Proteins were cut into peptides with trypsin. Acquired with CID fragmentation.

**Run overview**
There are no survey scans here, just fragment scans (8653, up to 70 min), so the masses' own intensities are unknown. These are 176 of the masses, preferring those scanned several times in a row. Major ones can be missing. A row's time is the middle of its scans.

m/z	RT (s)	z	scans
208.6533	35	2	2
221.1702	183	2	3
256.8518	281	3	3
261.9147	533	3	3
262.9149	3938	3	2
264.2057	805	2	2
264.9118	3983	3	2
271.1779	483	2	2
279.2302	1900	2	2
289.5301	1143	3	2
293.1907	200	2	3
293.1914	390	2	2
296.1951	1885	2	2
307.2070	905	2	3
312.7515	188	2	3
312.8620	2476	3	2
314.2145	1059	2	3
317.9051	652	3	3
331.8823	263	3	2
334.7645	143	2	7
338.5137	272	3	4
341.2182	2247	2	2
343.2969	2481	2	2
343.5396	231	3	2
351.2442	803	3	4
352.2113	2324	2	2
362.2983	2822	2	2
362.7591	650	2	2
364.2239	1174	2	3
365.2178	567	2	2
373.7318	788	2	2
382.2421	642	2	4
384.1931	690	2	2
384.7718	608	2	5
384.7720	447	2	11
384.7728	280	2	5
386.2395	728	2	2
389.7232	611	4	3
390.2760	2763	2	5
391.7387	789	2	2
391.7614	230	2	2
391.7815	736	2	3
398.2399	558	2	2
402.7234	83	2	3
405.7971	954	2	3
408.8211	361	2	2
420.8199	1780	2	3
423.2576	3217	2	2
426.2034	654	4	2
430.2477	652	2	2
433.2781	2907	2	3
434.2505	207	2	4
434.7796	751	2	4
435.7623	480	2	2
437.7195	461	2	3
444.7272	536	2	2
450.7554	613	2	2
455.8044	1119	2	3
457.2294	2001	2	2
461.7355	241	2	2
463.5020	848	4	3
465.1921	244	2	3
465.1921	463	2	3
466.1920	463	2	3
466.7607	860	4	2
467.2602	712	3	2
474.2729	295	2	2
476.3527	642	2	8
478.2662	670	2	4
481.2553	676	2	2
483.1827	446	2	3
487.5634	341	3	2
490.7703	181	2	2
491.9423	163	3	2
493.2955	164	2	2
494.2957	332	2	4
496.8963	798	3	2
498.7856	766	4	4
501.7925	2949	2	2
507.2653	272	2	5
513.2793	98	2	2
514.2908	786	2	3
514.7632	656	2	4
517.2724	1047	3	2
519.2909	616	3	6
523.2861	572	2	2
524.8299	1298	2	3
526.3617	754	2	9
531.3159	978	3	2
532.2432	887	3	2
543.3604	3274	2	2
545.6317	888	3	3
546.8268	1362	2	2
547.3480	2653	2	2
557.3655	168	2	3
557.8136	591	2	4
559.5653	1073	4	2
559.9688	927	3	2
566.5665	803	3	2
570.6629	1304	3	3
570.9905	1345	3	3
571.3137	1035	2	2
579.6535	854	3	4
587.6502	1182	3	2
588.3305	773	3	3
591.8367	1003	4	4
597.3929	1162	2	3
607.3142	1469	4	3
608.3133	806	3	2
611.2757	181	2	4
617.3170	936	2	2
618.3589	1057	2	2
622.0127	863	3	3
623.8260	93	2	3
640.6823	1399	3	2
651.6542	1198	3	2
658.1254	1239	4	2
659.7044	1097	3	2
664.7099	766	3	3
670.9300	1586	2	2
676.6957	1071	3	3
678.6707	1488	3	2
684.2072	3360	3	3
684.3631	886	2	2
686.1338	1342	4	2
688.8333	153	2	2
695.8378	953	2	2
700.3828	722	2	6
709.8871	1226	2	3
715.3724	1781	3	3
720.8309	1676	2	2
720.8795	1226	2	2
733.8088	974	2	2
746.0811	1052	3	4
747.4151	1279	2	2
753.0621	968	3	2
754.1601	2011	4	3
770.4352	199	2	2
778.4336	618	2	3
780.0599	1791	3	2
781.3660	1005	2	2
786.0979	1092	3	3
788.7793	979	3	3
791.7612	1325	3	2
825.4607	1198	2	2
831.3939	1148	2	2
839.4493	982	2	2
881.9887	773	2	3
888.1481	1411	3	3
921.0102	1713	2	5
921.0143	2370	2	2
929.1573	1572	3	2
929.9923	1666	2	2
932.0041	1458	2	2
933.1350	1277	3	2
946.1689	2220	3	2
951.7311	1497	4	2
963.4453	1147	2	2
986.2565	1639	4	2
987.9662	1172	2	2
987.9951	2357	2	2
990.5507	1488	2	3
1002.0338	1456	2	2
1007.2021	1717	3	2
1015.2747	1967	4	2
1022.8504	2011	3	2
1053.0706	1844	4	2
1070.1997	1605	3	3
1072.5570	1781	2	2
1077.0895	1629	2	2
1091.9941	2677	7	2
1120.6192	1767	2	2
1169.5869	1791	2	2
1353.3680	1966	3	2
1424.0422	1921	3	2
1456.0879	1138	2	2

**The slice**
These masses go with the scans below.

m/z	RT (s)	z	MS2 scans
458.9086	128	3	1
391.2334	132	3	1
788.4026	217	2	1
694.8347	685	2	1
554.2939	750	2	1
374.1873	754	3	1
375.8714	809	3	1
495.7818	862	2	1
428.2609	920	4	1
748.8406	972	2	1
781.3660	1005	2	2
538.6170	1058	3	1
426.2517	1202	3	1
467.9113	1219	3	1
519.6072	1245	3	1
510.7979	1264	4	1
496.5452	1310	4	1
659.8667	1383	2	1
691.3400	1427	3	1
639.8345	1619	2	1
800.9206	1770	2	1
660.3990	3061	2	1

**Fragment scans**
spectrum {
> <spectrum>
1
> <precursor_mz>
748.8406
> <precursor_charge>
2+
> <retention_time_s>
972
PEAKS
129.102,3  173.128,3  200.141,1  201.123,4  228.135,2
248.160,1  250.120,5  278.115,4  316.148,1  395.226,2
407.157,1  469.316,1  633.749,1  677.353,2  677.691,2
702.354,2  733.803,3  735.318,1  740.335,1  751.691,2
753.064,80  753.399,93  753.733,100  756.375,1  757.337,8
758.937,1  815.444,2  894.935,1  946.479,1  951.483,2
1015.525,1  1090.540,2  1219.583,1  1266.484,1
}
Best match: NYEGSMLNGLQDR (leaning, 80%)
Fragment annotation:
250.120 → a2
278.115 → b2
407.157 → b3
702.354 → y6
740.335 → precursor-NH3++
815.444 → y7
946.479 → y8
1090.540 → y10
1219.583 → y11

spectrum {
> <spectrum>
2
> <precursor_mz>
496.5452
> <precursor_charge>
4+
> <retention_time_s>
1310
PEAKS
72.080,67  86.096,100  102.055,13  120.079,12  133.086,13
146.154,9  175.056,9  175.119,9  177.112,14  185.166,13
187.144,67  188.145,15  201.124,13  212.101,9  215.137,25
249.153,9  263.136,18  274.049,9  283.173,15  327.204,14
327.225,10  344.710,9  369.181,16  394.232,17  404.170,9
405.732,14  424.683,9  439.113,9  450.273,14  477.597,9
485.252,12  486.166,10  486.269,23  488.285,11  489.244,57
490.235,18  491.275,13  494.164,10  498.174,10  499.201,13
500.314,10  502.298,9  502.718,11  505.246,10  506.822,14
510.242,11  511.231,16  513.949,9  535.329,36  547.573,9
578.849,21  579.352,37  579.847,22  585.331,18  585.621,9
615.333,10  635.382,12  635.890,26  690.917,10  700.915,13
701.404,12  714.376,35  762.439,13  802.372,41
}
Best match: IRSEVEISGIGPKLCLIR (fairly confident, 90%)
Fragment annotation:
72.080 → V immonium
86.096 → L/I immonium
102.055 → E immonium
175.119 → y1
450.273 → y8++
486.269 → b4
506.822 → y9++
535.329 → y10++
578.849 → y11++
585.331 → b5
635.382 → y12++
690.917 → y13-H2O++
714.376 → b6

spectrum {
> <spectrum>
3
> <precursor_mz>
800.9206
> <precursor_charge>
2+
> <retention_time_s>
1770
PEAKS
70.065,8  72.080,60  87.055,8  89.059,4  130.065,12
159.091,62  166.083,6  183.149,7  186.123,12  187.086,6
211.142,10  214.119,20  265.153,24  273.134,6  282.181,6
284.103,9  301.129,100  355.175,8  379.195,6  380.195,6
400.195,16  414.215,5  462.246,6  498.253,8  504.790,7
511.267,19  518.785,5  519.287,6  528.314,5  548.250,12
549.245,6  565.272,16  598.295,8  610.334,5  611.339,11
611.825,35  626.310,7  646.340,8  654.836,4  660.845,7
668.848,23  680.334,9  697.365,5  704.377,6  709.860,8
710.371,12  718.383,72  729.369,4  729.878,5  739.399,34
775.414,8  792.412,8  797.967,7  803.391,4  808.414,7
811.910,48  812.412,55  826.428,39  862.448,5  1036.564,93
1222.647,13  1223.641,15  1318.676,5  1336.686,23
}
Best match: IPASELQSPIWNVF (confident, 98%)
Fragment annotation:
70.065 → P immonium
72.080 → V immonium
87.055 → N immonium
159.091 → W immonium
166.083 → y1
183.149 → a2
186.123 → internal-NV-CO
211.142 → b2
214.119 → internal-NV
265.153 → y2
273.134 → internal-WN-CO
282.181 → b3
301.129 → internal-WN
379.195 → y3
400.195 → internal-WNV
414.215 → internal-IWN
498.253 → b5
511.267 → internal-PIWN
548.250 → y4-NH3
565.272 → y4
610.334 → internal-PIWNV
611.339 → b6
626.310 → internal-PASELQ
739.399 → b7
775.414 → y6
792.412 → precursor-NH3++
808.414 → b8-H2O
826.428 → b8
862.448 → y7
1036.564 → b10
1222.647 → b11
1223.641 → b11 M+1
1318.676 → b12-H2O
1336.686 → b12

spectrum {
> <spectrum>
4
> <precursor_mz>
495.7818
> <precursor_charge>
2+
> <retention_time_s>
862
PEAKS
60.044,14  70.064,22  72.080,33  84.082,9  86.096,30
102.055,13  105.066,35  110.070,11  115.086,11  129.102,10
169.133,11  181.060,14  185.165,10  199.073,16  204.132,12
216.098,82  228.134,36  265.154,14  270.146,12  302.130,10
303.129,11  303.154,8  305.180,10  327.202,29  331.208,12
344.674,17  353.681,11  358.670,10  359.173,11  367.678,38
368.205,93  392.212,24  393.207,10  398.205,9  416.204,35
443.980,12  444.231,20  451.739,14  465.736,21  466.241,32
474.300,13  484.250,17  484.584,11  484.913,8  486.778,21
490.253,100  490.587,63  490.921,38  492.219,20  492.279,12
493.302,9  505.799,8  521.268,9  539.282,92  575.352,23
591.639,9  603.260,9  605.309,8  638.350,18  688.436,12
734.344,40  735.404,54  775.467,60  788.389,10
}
Best match: SQSLTSVIR (fairly confident, 95%)
Fragment annotation:
60.044 → a1
72.080 → V immonium
86.096 → L/I immonium
199.073 → b2-NH3
216.098 → b2
303.129 → b3
398.205 → b4-H2O
474.300 → y4
486.778 → precursor-H2O++
575.352 → y5
688.436 → y6
775.467 → y7

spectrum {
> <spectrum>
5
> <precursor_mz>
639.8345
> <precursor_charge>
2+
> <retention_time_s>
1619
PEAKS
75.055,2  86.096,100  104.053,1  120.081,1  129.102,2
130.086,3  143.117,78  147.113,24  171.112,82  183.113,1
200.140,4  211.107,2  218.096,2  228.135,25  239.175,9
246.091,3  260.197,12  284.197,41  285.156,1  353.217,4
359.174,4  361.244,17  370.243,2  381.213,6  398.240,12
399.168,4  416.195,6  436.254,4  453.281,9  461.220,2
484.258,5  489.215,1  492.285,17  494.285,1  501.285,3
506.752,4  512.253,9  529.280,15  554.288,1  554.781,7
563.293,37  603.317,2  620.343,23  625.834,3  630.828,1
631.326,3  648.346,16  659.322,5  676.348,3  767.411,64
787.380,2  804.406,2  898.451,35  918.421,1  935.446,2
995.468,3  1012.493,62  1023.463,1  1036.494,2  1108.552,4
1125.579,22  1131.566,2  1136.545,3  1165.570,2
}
Best match: unassigned

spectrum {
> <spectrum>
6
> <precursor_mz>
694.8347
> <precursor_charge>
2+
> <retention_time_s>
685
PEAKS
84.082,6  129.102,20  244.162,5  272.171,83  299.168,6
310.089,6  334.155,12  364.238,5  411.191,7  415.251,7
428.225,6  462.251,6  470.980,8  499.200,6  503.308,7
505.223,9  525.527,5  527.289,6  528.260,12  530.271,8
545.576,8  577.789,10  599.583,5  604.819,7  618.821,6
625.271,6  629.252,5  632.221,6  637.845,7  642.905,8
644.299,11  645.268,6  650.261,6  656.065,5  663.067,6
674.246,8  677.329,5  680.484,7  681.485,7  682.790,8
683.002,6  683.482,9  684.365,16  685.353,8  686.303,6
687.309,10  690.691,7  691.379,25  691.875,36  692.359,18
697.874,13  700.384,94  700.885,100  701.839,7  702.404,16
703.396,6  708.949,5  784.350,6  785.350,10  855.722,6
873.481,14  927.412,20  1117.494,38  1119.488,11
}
Best match: WFKPADEQDPR (tentative, 50%)
Fragment annotation:
84.082 → K-NH3 immonium
272.171 → y2
334.155 → b2
462.251 → b3
528.260 → y9++
644.299 → y5
927.412 → y8
1117.494 → b9

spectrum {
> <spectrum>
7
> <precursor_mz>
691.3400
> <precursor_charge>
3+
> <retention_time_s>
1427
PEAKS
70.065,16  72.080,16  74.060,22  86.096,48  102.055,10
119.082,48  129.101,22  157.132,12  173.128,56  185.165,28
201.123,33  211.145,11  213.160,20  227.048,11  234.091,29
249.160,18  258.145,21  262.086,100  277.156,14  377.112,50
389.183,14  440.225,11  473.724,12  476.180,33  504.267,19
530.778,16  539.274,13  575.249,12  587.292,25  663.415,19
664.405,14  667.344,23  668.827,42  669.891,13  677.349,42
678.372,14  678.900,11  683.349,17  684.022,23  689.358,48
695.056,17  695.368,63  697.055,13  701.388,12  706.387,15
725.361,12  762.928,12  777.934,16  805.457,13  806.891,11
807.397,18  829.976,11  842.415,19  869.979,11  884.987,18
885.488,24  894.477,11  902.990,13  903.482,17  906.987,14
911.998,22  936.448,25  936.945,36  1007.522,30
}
Best match: SIGMAYIYPCPVDVMKER (leaning, 80%)
Fragment annotation:
70.065 → P immonium
72.080 → V immonium
86.096 → L/I immonium
102.055 → E immonium
173.128 → a2
201.123 → b2
258.145 → b3
389.183 → b4
587.292 → y10++
668.827 → y11++
725.361 → y12++
806.891 → y13++
807.397 → y13++ M+1
842.415 → y14++
936.448 → y16++
936.945 → y16++ M+1

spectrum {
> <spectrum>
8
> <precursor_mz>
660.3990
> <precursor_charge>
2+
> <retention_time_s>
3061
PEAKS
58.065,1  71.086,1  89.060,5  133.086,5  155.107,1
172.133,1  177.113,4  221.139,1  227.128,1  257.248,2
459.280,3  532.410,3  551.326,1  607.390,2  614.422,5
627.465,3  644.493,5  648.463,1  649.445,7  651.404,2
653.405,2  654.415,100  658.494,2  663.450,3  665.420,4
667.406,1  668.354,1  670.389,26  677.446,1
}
Best match: no peptide assigned

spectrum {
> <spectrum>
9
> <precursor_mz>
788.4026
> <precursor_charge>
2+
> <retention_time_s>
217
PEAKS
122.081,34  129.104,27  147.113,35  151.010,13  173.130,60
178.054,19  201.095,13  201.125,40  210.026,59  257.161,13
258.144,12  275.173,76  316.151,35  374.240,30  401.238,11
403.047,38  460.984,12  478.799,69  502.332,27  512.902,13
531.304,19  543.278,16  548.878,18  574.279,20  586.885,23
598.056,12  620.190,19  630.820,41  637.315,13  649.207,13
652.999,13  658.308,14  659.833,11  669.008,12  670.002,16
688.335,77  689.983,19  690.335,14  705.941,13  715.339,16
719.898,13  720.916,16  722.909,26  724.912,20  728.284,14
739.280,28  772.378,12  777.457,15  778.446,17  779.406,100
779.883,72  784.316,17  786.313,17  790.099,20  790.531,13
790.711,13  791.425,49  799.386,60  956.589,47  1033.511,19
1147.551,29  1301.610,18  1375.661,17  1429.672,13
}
Best match: TVDLNNC(cam)QEKVQK (fairly confident, 90%)
Fragment annotation:
147.113 → y1
173.130 → a2
201.125 → b2
257.161 → y2-H2O
258.144 → y2-NH3
275.173 → y2
316.151 → b3
374.240 → y3
502.332 → y4
543.278 → b5
574.279 → y9++
630.820 → y10++
688.335 → y11++
715.339 → b12++
779.883 → precursor-NH3++
1033.511 → y8
1147.551 → y9
1301.610 → b11
1375.661 → y11
1429.672 → b12

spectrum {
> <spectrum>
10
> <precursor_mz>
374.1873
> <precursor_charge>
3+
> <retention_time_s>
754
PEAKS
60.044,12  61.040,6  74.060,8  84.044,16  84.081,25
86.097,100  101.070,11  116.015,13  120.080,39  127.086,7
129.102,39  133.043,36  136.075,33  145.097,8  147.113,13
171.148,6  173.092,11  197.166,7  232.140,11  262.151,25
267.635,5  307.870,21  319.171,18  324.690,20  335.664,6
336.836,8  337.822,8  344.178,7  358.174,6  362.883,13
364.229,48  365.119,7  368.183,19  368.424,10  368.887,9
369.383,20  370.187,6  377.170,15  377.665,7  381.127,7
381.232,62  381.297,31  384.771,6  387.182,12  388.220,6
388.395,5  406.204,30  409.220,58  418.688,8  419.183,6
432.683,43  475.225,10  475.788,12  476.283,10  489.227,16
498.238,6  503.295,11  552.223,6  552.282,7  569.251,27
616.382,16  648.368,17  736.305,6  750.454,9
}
Best match: FKFEYSSGR (tentative, 45%)
Fragment annotation:
60.044 → S immonium
84.044 → E-H2O immonium
84.081 → K-NH3 immonium
120.080 → F immonium
136.075 → Y immonium
232.140 → y2
267.635 → b4-H2O++
319.171 → y3
358.174 → b5++
368.183 → precursor-H2O+++
406.204 → y4
552.282 → b4

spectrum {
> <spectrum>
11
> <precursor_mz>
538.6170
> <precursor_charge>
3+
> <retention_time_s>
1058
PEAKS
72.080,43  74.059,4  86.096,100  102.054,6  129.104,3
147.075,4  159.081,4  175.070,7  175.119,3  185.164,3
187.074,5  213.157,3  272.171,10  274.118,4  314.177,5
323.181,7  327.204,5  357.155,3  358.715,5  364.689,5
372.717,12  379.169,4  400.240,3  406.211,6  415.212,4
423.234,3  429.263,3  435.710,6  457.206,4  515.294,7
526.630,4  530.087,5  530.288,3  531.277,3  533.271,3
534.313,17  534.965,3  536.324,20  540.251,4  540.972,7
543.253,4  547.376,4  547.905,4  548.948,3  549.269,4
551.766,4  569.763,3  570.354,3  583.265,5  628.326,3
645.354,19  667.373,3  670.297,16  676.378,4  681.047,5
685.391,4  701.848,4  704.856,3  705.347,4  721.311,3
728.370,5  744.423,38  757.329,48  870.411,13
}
Best match: SSKITQVISSC(cam)FTR (confident, 99%)
Fragment annotation:
72.080 → V immonium
74.059 → T immonium
86.096 → L/I immonium
147.075 → a2
175.070 → b2
175.119 → y1
314.177 → b6-H2O++
323.181 → b6++
372.717 → b7++
379.169 → y6++
406.211 → y3-NH3
423.234 → y3
429.263 → b8++
435.710 → y7++
549.269 → y9++
583.265 → y4
628.326 → b6-NH3
645.354 → b6
670.297 → y5
744.423 → b7
757.329 → y6
870.411 → y7

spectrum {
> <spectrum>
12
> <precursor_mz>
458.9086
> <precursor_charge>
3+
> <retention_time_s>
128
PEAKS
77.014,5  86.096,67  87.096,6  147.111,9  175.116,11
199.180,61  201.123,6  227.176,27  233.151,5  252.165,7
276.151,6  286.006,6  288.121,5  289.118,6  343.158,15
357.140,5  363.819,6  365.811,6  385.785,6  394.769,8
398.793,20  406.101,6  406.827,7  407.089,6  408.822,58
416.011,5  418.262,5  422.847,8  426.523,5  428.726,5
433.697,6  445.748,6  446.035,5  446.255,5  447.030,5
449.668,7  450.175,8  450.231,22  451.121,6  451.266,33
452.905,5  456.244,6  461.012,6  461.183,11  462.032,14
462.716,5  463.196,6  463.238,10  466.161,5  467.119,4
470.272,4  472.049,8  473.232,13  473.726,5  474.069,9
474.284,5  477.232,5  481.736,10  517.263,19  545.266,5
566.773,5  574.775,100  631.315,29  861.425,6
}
Best match: IIDATSSGPKEEK (confident, 98%)
Fragment annotation:
86.096 → L/I immonium
147.111 → y1
199.180 → a2
227.176 → b2
276.151 → y2
452.905 → precursor-H2O+++
473.232 → y9-NH3++
481.736 → y9++
517.263 → y10++
574.775 → y11++
631.315 → y12++
861.425 → y8

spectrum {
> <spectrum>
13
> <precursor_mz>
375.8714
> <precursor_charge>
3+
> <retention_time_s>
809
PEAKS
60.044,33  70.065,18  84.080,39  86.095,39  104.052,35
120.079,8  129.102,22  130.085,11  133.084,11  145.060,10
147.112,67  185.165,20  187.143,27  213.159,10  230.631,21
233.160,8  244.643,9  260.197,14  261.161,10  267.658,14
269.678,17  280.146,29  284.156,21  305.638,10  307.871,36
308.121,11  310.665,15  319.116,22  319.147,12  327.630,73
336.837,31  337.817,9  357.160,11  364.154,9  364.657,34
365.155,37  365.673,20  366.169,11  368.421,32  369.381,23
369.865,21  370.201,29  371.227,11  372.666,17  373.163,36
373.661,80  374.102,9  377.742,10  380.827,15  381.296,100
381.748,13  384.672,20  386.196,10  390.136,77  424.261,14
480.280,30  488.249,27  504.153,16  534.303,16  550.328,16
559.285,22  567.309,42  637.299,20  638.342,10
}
Best match: DKPFASGYLK (confident, 98%)
Fragment annotation:
60.044 → S immonium
70.065 → P immonium
84.080 → K-NH3 immonium
86.095 → L/I immonium
120.079 → F immonium
129.102 → y1-H2O
130.085 → y1-NH3
147.112 → y1
260.197 → y2
280.146 → b5++
284.156 → y5++
308.121 → internal-SGY
369.865 → precursor-H2O+++
370.201 → precursor-H2O+++ M+1
480.280 → y4
488.249 → b4
559.285 → b5
567.309 → y5
638.342 → y6

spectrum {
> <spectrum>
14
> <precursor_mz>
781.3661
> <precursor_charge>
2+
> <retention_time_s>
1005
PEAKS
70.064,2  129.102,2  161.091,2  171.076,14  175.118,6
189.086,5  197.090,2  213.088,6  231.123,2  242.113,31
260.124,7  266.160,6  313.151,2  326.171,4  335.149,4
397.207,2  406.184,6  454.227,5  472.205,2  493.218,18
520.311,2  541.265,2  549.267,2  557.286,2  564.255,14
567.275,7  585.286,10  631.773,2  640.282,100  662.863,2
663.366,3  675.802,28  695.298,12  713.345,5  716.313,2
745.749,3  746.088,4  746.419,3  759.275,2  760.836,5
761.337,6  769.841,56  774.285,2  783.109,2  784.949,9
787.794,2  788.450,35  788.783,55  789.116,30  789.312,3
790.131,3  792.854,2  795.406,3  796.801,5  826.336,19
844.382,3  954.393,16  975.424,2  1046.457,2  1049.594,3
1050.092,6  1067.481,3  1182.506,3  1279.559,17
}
Best match: not identified

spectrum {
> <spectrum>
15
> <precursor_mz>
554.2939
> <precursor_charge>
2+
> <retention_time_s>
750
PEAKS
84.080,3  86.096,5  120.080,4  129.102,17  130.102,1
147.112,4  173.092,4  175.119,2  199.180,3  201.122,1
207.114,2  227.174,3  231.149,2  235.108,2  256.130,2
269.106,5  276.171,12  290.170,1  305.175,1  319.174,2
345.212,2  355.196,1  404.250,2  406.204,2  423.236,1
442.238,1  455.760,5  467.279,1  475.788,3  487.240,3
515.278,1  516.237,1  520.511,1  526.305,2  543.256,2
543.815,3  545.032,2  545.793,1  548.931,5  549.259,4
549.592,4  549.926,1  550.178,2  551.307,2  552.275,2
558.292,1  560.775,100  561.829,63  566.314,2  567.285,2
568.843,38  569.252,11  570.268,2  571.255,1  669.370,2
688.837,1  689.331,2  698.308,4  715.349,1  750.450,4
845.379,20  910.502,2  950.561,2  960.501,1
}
Best match: FSNNLQGSLK (fairly confident, 90%)
Fragment annotation:
84.080 → K-NH3 immonium
86.096 → L/I immonium
120.080 → F immonium
129.102 → y1-H2O
147.112 → y1
207.114 → a2
235.108 → b2
404.250 → y4
515.278 → y5-NH3
960.501 → y9

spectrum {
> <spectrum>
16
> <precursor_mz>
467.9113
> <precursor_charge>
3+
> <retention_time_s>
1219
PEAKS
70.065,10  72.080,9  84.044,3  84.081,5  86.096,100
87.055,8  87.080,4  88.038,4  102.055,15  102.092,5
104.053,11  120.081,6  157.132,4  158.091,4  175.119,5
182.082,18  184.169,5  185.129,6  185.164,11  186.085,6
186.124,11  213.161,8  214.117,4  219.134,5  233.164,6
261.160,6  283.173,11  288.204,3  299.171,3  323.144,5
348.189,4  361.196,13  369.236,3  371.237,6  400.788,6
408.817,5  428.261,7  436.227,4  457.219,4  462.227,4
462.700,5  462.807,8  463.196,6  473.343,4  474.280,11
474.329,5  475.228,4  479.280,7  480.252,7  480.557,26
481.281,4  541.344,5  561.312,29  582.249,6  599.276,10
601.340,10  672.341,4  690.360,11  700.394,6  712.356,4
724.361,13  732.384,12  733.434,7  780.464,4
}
Best match: IANADNLESIWR (confident, 99%)
Fragment annotation:
84.044 → E-H2O immonium
86.096 → L/I immonium
87.055 → N immonium
88.038 → D immonium
102.055 → E immonium
157.132 → a2
158.091 → y1-NH3
175.119 → y1
185.129 → b2
299.171 → b3
361.196 → y2
462.227 → precursor-NH3+++
474.280 → y3
561.312 → y4
582.249 → b6-NH3
599.276 → b6
672.341 → y5-H2O
690.360 → y5
712.356 → b7

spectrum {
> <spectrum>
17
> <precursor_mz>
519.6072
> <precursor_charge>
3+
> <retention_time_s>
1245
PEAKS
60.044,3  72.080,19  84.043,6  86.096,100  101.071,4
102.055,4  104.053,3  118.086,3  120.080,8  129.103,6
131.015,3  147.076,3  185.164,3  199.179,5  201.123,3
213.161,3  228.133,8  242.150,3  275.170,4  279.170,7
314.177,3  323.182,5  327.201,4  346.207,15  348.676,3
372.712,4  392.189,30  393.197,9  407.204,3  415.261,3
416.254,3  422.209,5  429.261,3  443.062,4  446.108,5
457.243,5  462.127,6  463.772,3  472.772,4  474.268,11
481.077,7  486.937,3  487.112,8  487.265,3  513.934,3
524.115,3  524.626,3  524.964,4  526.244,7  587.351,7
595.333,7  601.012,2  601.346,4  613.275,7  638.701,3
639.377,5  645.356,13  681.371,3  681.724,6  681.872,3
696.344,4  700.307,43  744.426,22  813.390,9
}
Against scan 11, this peptide measures about 57.03 Da lighter. The peaks in common include scan 11's b6, b6++, b7, b7++ and b8++. Moved by the same mass, divided by the ion's charge: scan 11's y4 to 526.244, y5 to 613.275, y6 to 700.307, y7 to 813.390, y7++ to 407.204.
Best match: SSKITQVISSCFTR (leaning, 75%)
Fragment annotation:
60.044 → a1
72.080 → V immonium
84.043 → Q-NH3 immonium
86.096 → L/I immonium
101.071 → Q immonium
120.080 → F immonium
147.076 → a2
185.164 → internal-VI-CO
201.123 → internal-IS
213.161 → internal-VI
228.133 → internal-QV
275.170 → a3
314.177 → b6-H2O++
323.182 → b6++
372.712 → b7++
407.204 → y7++
416.254 → b4
429.261 → b8++
463.772 → b9-H2O++
472.772 → b9++
513.934 → precursor-NH3+++
526.244 → y4
613.275 → y5
645.356 → b6
700.307 → y6
744.426 → b7
813.390 → y7

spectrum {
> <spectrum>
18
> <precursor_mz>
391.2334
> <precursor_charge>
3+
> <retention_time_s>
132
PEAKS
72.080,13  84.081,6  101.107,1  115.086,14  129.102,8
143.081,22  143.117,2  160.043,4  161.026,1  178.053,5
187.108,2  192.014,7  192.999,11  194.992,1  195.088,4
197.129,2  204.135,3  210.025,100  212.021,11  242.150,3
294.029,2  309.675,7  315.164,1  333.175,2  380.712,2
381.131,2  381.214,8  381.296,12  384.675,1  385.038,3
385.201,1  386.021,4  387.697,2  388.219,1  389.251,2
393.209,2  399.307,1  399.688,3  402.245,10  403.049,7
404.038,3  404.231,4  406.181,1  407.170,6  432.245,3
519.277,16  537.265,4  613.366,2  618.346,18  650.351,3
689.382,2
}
Best match: ALARAAVSVEGK (confident, 98%)
Fragment annotation:
72.080 → V immonium
84.081 → K-NH3 immonium
101.107 → K immonium
129.102 → y1-H2O
187.108 → y2-NH3
204.135 → y2
309.675 → y6++
315.164 → y3-H2O
333.175 → y3
380.712 → y8++
432.245 → y4
519.277 → y5
618.346 → y6
689.382 → y7

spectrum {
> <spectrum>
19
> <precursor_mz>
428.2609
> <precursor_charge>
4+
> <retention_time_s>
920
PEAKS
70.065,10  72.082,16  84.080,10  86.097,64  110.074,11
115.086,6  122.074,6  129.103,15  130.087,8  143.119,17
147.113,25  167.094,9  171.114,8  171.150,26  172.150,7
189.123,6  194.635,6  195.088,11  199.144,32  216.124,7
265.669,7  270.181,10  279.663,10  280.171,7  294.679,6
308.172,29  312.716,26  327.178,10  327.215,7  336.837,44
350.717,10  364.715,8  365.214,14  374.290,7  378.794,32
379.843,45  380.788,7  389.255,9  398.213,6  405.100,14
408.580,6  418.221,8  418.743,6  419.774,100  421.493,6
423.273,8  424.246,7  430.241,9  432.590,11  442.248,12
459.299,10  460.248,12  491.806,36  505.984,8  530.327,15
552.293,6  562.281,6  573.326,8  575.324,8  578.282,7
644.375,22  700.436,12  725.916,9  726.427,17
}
Best match: GHILHGLPGKGLAAAGLK (confident, 99%)
Fragment annotation:
70.065 → P immonium
84.080 → K-NH3 immonium
86.097 → L/I immonium
110.074 → H immonium
129.103 → y1-H2O
130.087 → y1-NH3
147.113 → y1
167.094 → a2
194.635 → y4++
195.088 → b2
265.669 → y6++
279.663 → b5++
308.172 → b3
350.717 → y8++
364.715 → b7++
459.299 → y5
491.806 → y11++
505.984 → y16+++
530.327 → y6
700.436 → y8
725.916 → b16++

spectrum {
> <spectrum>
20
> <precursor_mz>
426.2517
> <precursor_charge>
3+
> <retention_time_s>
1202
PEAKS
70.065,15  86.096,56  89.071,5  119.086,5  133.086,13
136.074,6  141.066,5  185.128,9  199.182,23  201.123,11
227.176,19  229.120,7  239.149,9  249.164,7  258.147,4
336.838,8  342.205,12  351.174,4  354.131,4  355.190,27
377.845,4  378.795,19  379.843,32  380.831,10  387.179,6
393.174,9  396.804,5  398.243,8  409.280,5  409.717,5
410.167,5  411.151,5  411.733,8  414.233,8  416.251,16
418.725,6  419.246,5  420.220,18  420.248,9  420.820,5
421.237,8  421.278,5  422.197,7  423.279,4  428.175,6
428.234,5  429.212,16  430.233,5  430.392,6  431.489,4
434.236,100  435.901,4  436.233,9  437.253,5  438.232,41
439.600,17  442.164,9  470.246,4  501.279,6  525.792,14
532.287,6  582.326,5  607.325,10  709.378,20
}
Best match: LLDLLPAAASHR (confident, 98%)
Fragment annotation:
70.065 → P immonium
86.096 → L/I immonium
199.182 → a2
227.176 → b2
342.205 → b3
355.190 → y7++
411.733 → y8++
420.248 → precursor-H2O+++
470.246 → y4
525.792 → y10++
582.326 → y11++
709.378 → y7

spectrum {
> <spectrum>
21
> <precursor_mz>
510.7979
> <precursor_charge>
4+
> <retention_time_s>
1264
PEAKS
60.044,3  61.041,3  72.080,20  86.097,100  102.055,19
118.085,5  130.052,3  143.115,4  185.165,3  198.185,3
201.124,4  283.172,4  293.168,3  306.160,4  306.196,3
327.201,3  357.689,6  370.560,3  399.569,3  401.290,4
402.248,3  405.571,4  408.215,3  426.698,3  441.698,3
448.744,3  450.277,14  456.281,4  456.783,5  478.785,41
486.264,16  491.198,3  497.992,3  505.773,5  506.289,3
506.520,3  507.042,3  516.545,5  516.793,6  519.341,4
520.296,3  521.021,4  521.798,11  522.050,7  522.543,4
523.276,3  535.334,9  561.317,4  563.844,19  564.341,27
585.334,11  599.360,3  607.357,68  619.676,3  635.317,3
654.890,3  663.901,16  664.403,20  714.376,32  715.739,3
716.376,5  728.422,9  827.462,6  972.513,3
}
Against scan 2, this peptide measures about 57.01 Da heavier. Recurring here: scan 2's b4, b5 and b6. Moved by the same mass, divided by the ion's charge: that scan's y8++ to 478.785, y9++ to 535.334, y10++ to 563.844, y11++ to 607.357, y12++ to 663.901.
Best match: IRSEVEISGIGPKLC(cam)LIR (confident, 99%)
Fragment annotation:
60.044 → S immonium
72.080 → V immonium
86.097 → L/I immonium
102.055 → E immonium
201.124 → internal-IS
293.168 → b5++
357.689 → b6++
401.290 → y3
448.744 → b8-H2O++
450.277 → y7++
478.785 → y8++
486.264 → b4
506.289 → precursor-H2O++++
535.334 → y9++
561.317 → y4
563.844 → y10++
585.334 → b5
607.357 → y11++
654.890 → y12-H2O++
663.901 → y12++
664.403 → y12++ M+1
714.376 → b6
728.422 → y13++
827.462 → b7

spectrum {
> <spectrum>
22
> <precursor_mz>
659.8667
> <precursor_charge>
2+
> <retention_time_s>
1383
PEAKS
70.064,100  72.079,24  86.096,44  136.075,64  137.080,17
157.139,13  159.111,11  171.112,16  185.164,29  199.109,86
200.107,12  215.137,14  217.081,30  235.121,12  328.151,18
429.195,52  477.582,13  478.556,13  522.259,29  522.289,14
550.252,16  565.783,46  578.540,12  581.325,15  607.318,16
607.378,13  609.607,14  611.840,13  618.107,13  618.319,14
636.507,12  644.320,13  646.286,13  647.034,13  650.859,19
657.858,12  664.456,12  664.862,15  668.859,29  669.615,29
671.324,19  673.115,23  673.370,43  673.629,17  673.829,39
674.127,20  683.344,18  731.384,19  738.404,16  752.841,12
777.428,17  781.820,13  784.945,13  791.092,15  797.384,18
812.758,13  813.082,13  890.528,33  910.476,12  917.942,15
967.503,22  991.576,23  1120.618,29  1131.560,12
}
Best match: unassigned

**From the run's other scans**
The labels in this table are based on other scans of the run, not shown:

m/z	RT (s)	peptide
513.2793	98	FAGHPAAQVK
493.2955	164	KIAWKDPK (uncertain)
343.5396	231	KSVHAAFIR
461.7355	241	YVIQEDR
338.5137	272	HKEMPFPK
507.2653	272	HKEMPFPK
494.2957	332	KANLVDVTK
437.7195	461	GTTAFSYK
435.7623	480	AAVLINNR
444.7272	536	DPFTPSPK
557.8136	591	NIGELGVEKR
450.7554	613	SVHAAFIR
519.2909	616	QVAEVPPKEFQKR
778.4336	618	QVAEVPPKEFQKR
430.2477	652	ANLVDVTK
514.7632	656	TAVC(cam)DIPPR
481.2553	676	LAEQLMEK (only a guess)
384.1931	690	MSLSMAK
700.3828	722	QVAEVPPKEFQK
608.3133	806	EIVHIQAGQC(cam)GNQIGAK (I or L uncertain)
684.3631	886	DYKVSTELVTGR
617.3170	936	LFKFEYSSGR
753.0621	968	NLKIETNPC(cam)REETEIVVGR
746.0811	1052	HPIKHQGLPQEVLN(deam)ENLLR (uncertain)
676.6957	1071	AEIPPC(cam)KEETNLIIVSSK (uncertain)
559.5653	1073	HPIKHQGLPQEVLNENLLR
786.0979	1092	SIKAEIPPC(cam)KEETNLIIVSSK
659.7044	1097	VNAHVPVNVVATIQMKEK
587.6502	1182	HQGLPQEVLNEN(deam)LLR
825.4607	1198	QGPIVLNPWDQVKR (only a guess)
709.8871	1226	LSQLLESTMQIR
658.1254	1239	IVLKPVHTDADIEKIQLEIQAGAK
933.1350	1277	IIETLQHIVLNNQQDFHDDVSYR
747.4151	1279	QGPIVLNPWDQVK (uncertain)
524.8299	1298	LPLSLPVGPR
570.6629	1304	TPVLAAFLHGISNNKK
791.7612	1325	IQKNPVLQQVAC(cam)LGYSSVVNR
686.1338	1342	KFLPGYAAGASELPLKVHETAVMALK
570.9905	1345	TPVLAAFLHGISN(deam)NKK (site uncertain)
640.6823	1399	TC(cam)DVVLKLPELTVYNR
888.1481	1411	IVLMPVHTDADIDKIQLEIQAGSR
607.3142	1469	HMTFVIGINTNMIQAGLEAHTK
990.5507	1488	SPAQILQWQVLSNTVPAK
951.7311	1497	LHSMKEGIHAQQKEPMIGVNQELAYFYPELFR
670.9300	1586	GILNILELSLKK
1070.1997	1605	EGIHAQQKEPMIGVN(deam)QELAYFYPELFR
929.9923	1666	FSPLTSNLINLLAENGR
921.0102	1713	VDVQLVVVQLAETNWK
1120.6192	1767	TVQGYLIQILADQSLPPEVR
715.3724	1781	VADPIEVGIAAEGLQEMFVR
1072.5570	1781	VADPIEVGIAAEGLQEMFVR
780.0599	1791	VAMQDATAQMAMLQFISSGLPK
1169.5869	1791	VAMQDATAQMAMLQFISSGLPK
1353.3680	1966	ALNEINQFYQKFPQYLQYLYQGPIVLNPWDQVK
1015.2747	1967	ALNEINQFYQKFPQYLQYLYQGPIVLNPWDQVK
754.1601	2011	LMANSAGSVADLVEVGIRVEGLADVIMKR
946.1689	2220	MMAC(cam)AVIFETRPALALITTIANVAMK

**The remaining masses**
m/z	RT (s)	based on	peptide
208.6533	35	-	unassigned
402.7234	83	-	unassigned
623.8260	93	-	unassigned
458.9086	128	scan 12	IIDATSSGPKEEK
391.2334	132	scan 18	ALARAAVSVEGK
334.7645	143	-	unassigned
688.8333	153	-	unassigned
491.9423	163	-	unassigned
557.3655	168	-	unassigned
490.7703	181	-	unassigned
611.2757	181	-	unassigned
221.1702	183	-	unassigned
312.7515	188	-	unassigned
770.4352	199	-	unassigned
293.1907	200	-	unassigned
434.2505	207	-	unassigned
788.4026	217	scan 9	TVDLNNC(cam)QEKVQK
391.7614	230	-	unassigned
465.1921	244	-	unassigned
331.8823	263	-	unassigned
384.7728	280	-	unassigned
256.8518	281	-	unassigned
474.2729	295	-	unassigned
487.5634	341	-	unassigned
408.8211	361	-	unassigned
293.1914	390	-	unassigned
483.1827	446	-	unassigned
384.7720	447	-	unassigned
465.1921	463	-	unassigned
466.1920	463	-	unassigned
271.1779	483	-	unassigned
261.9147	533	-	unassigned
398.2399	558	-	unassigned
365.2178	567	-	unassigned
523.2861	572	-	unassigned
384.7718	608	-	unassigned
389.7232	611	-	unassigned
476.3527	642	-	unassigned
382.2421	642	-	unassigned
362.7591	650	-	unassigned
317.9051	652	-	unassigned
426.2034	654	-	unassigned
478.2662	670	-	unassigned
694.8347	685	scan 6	WFKPADEQDPR (uncertain)
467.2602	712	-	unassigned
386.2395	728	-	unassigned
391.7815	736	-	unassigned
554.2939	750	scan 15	FSNNLQGSLK
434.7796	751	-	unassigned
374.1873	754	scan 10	FKFEYSSGR (only a guess)
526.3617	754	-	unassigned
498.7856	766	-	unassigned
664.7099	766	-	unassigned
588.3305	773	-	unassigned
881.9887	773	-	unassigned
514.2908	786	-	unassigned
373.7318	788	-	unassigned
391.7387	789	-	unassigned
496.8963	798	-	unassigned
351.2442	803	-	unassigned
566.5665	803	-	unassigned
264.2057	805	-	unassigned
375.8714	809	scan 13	DKPFASGYLK
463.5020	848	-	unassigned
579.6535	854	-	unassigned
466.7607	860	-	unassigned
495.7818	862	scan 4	SQSLTSVIR
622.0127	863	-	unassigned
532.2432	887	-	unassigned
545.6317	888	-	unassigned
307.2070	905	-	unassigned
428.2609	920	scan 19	GHILHGLPGKGLAAAGLK
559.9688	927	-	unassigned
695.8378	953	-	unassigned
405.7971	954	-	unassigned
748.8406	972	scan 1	NYEGSMLNGLQDR (uncertain)
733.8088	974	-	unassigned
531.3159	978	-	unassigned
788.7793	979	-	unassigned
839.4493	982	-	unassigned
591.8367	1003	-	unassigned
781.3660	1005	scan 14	unassigned
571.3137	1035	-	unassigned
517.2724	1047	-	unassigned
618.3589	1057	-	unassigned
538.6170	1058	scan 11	SSKITQVISSC(cam)FTR
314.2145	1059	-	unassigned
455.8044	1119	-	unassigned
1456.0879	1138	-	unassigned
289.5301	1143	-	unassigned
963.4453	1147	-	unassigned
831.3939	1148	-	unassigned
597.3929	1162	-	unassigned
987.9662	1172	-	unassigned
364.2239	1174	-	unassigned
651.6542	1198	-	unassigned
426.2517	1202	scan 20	LLDLLPAAASHR
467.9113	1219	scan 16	IANADNLESIWR
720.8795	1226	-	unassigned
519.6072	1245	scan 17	SSKITQVISSCFTR (uncertain)
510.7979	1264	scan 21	IRSEVEISGIGPKLC(cam)LIR
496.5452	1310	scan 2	IRSEVEISGIGPKLCLIR
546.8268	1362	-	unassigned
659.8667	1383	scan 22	unassigned
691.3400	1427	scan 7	SIGMAYIYPCPVDVMKER (uncertain)
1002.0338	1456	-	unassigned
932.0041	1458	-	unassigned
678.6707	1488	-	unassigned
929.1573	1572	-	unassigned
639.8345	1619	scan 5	unassigned
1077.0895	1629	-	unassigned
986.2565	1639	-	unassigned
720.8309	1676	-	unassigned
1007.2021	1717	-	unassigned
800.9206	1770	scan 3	IPASELQSPIWNVF
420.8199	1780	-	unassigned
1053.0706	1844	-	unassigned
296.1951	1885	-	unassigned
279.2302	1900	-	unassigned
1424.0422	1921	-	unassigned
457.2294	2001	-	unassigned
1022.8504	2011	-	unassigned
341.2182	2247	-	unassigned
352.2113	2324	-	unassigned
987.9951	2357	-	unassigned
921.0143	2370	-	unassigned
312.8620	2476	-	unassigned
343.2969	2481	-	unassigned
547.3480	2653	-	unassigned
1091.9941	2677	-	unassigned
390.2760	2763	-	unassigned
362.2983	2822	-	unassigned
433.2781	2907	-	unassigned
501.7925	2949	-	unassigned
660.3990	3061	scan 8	unassigned
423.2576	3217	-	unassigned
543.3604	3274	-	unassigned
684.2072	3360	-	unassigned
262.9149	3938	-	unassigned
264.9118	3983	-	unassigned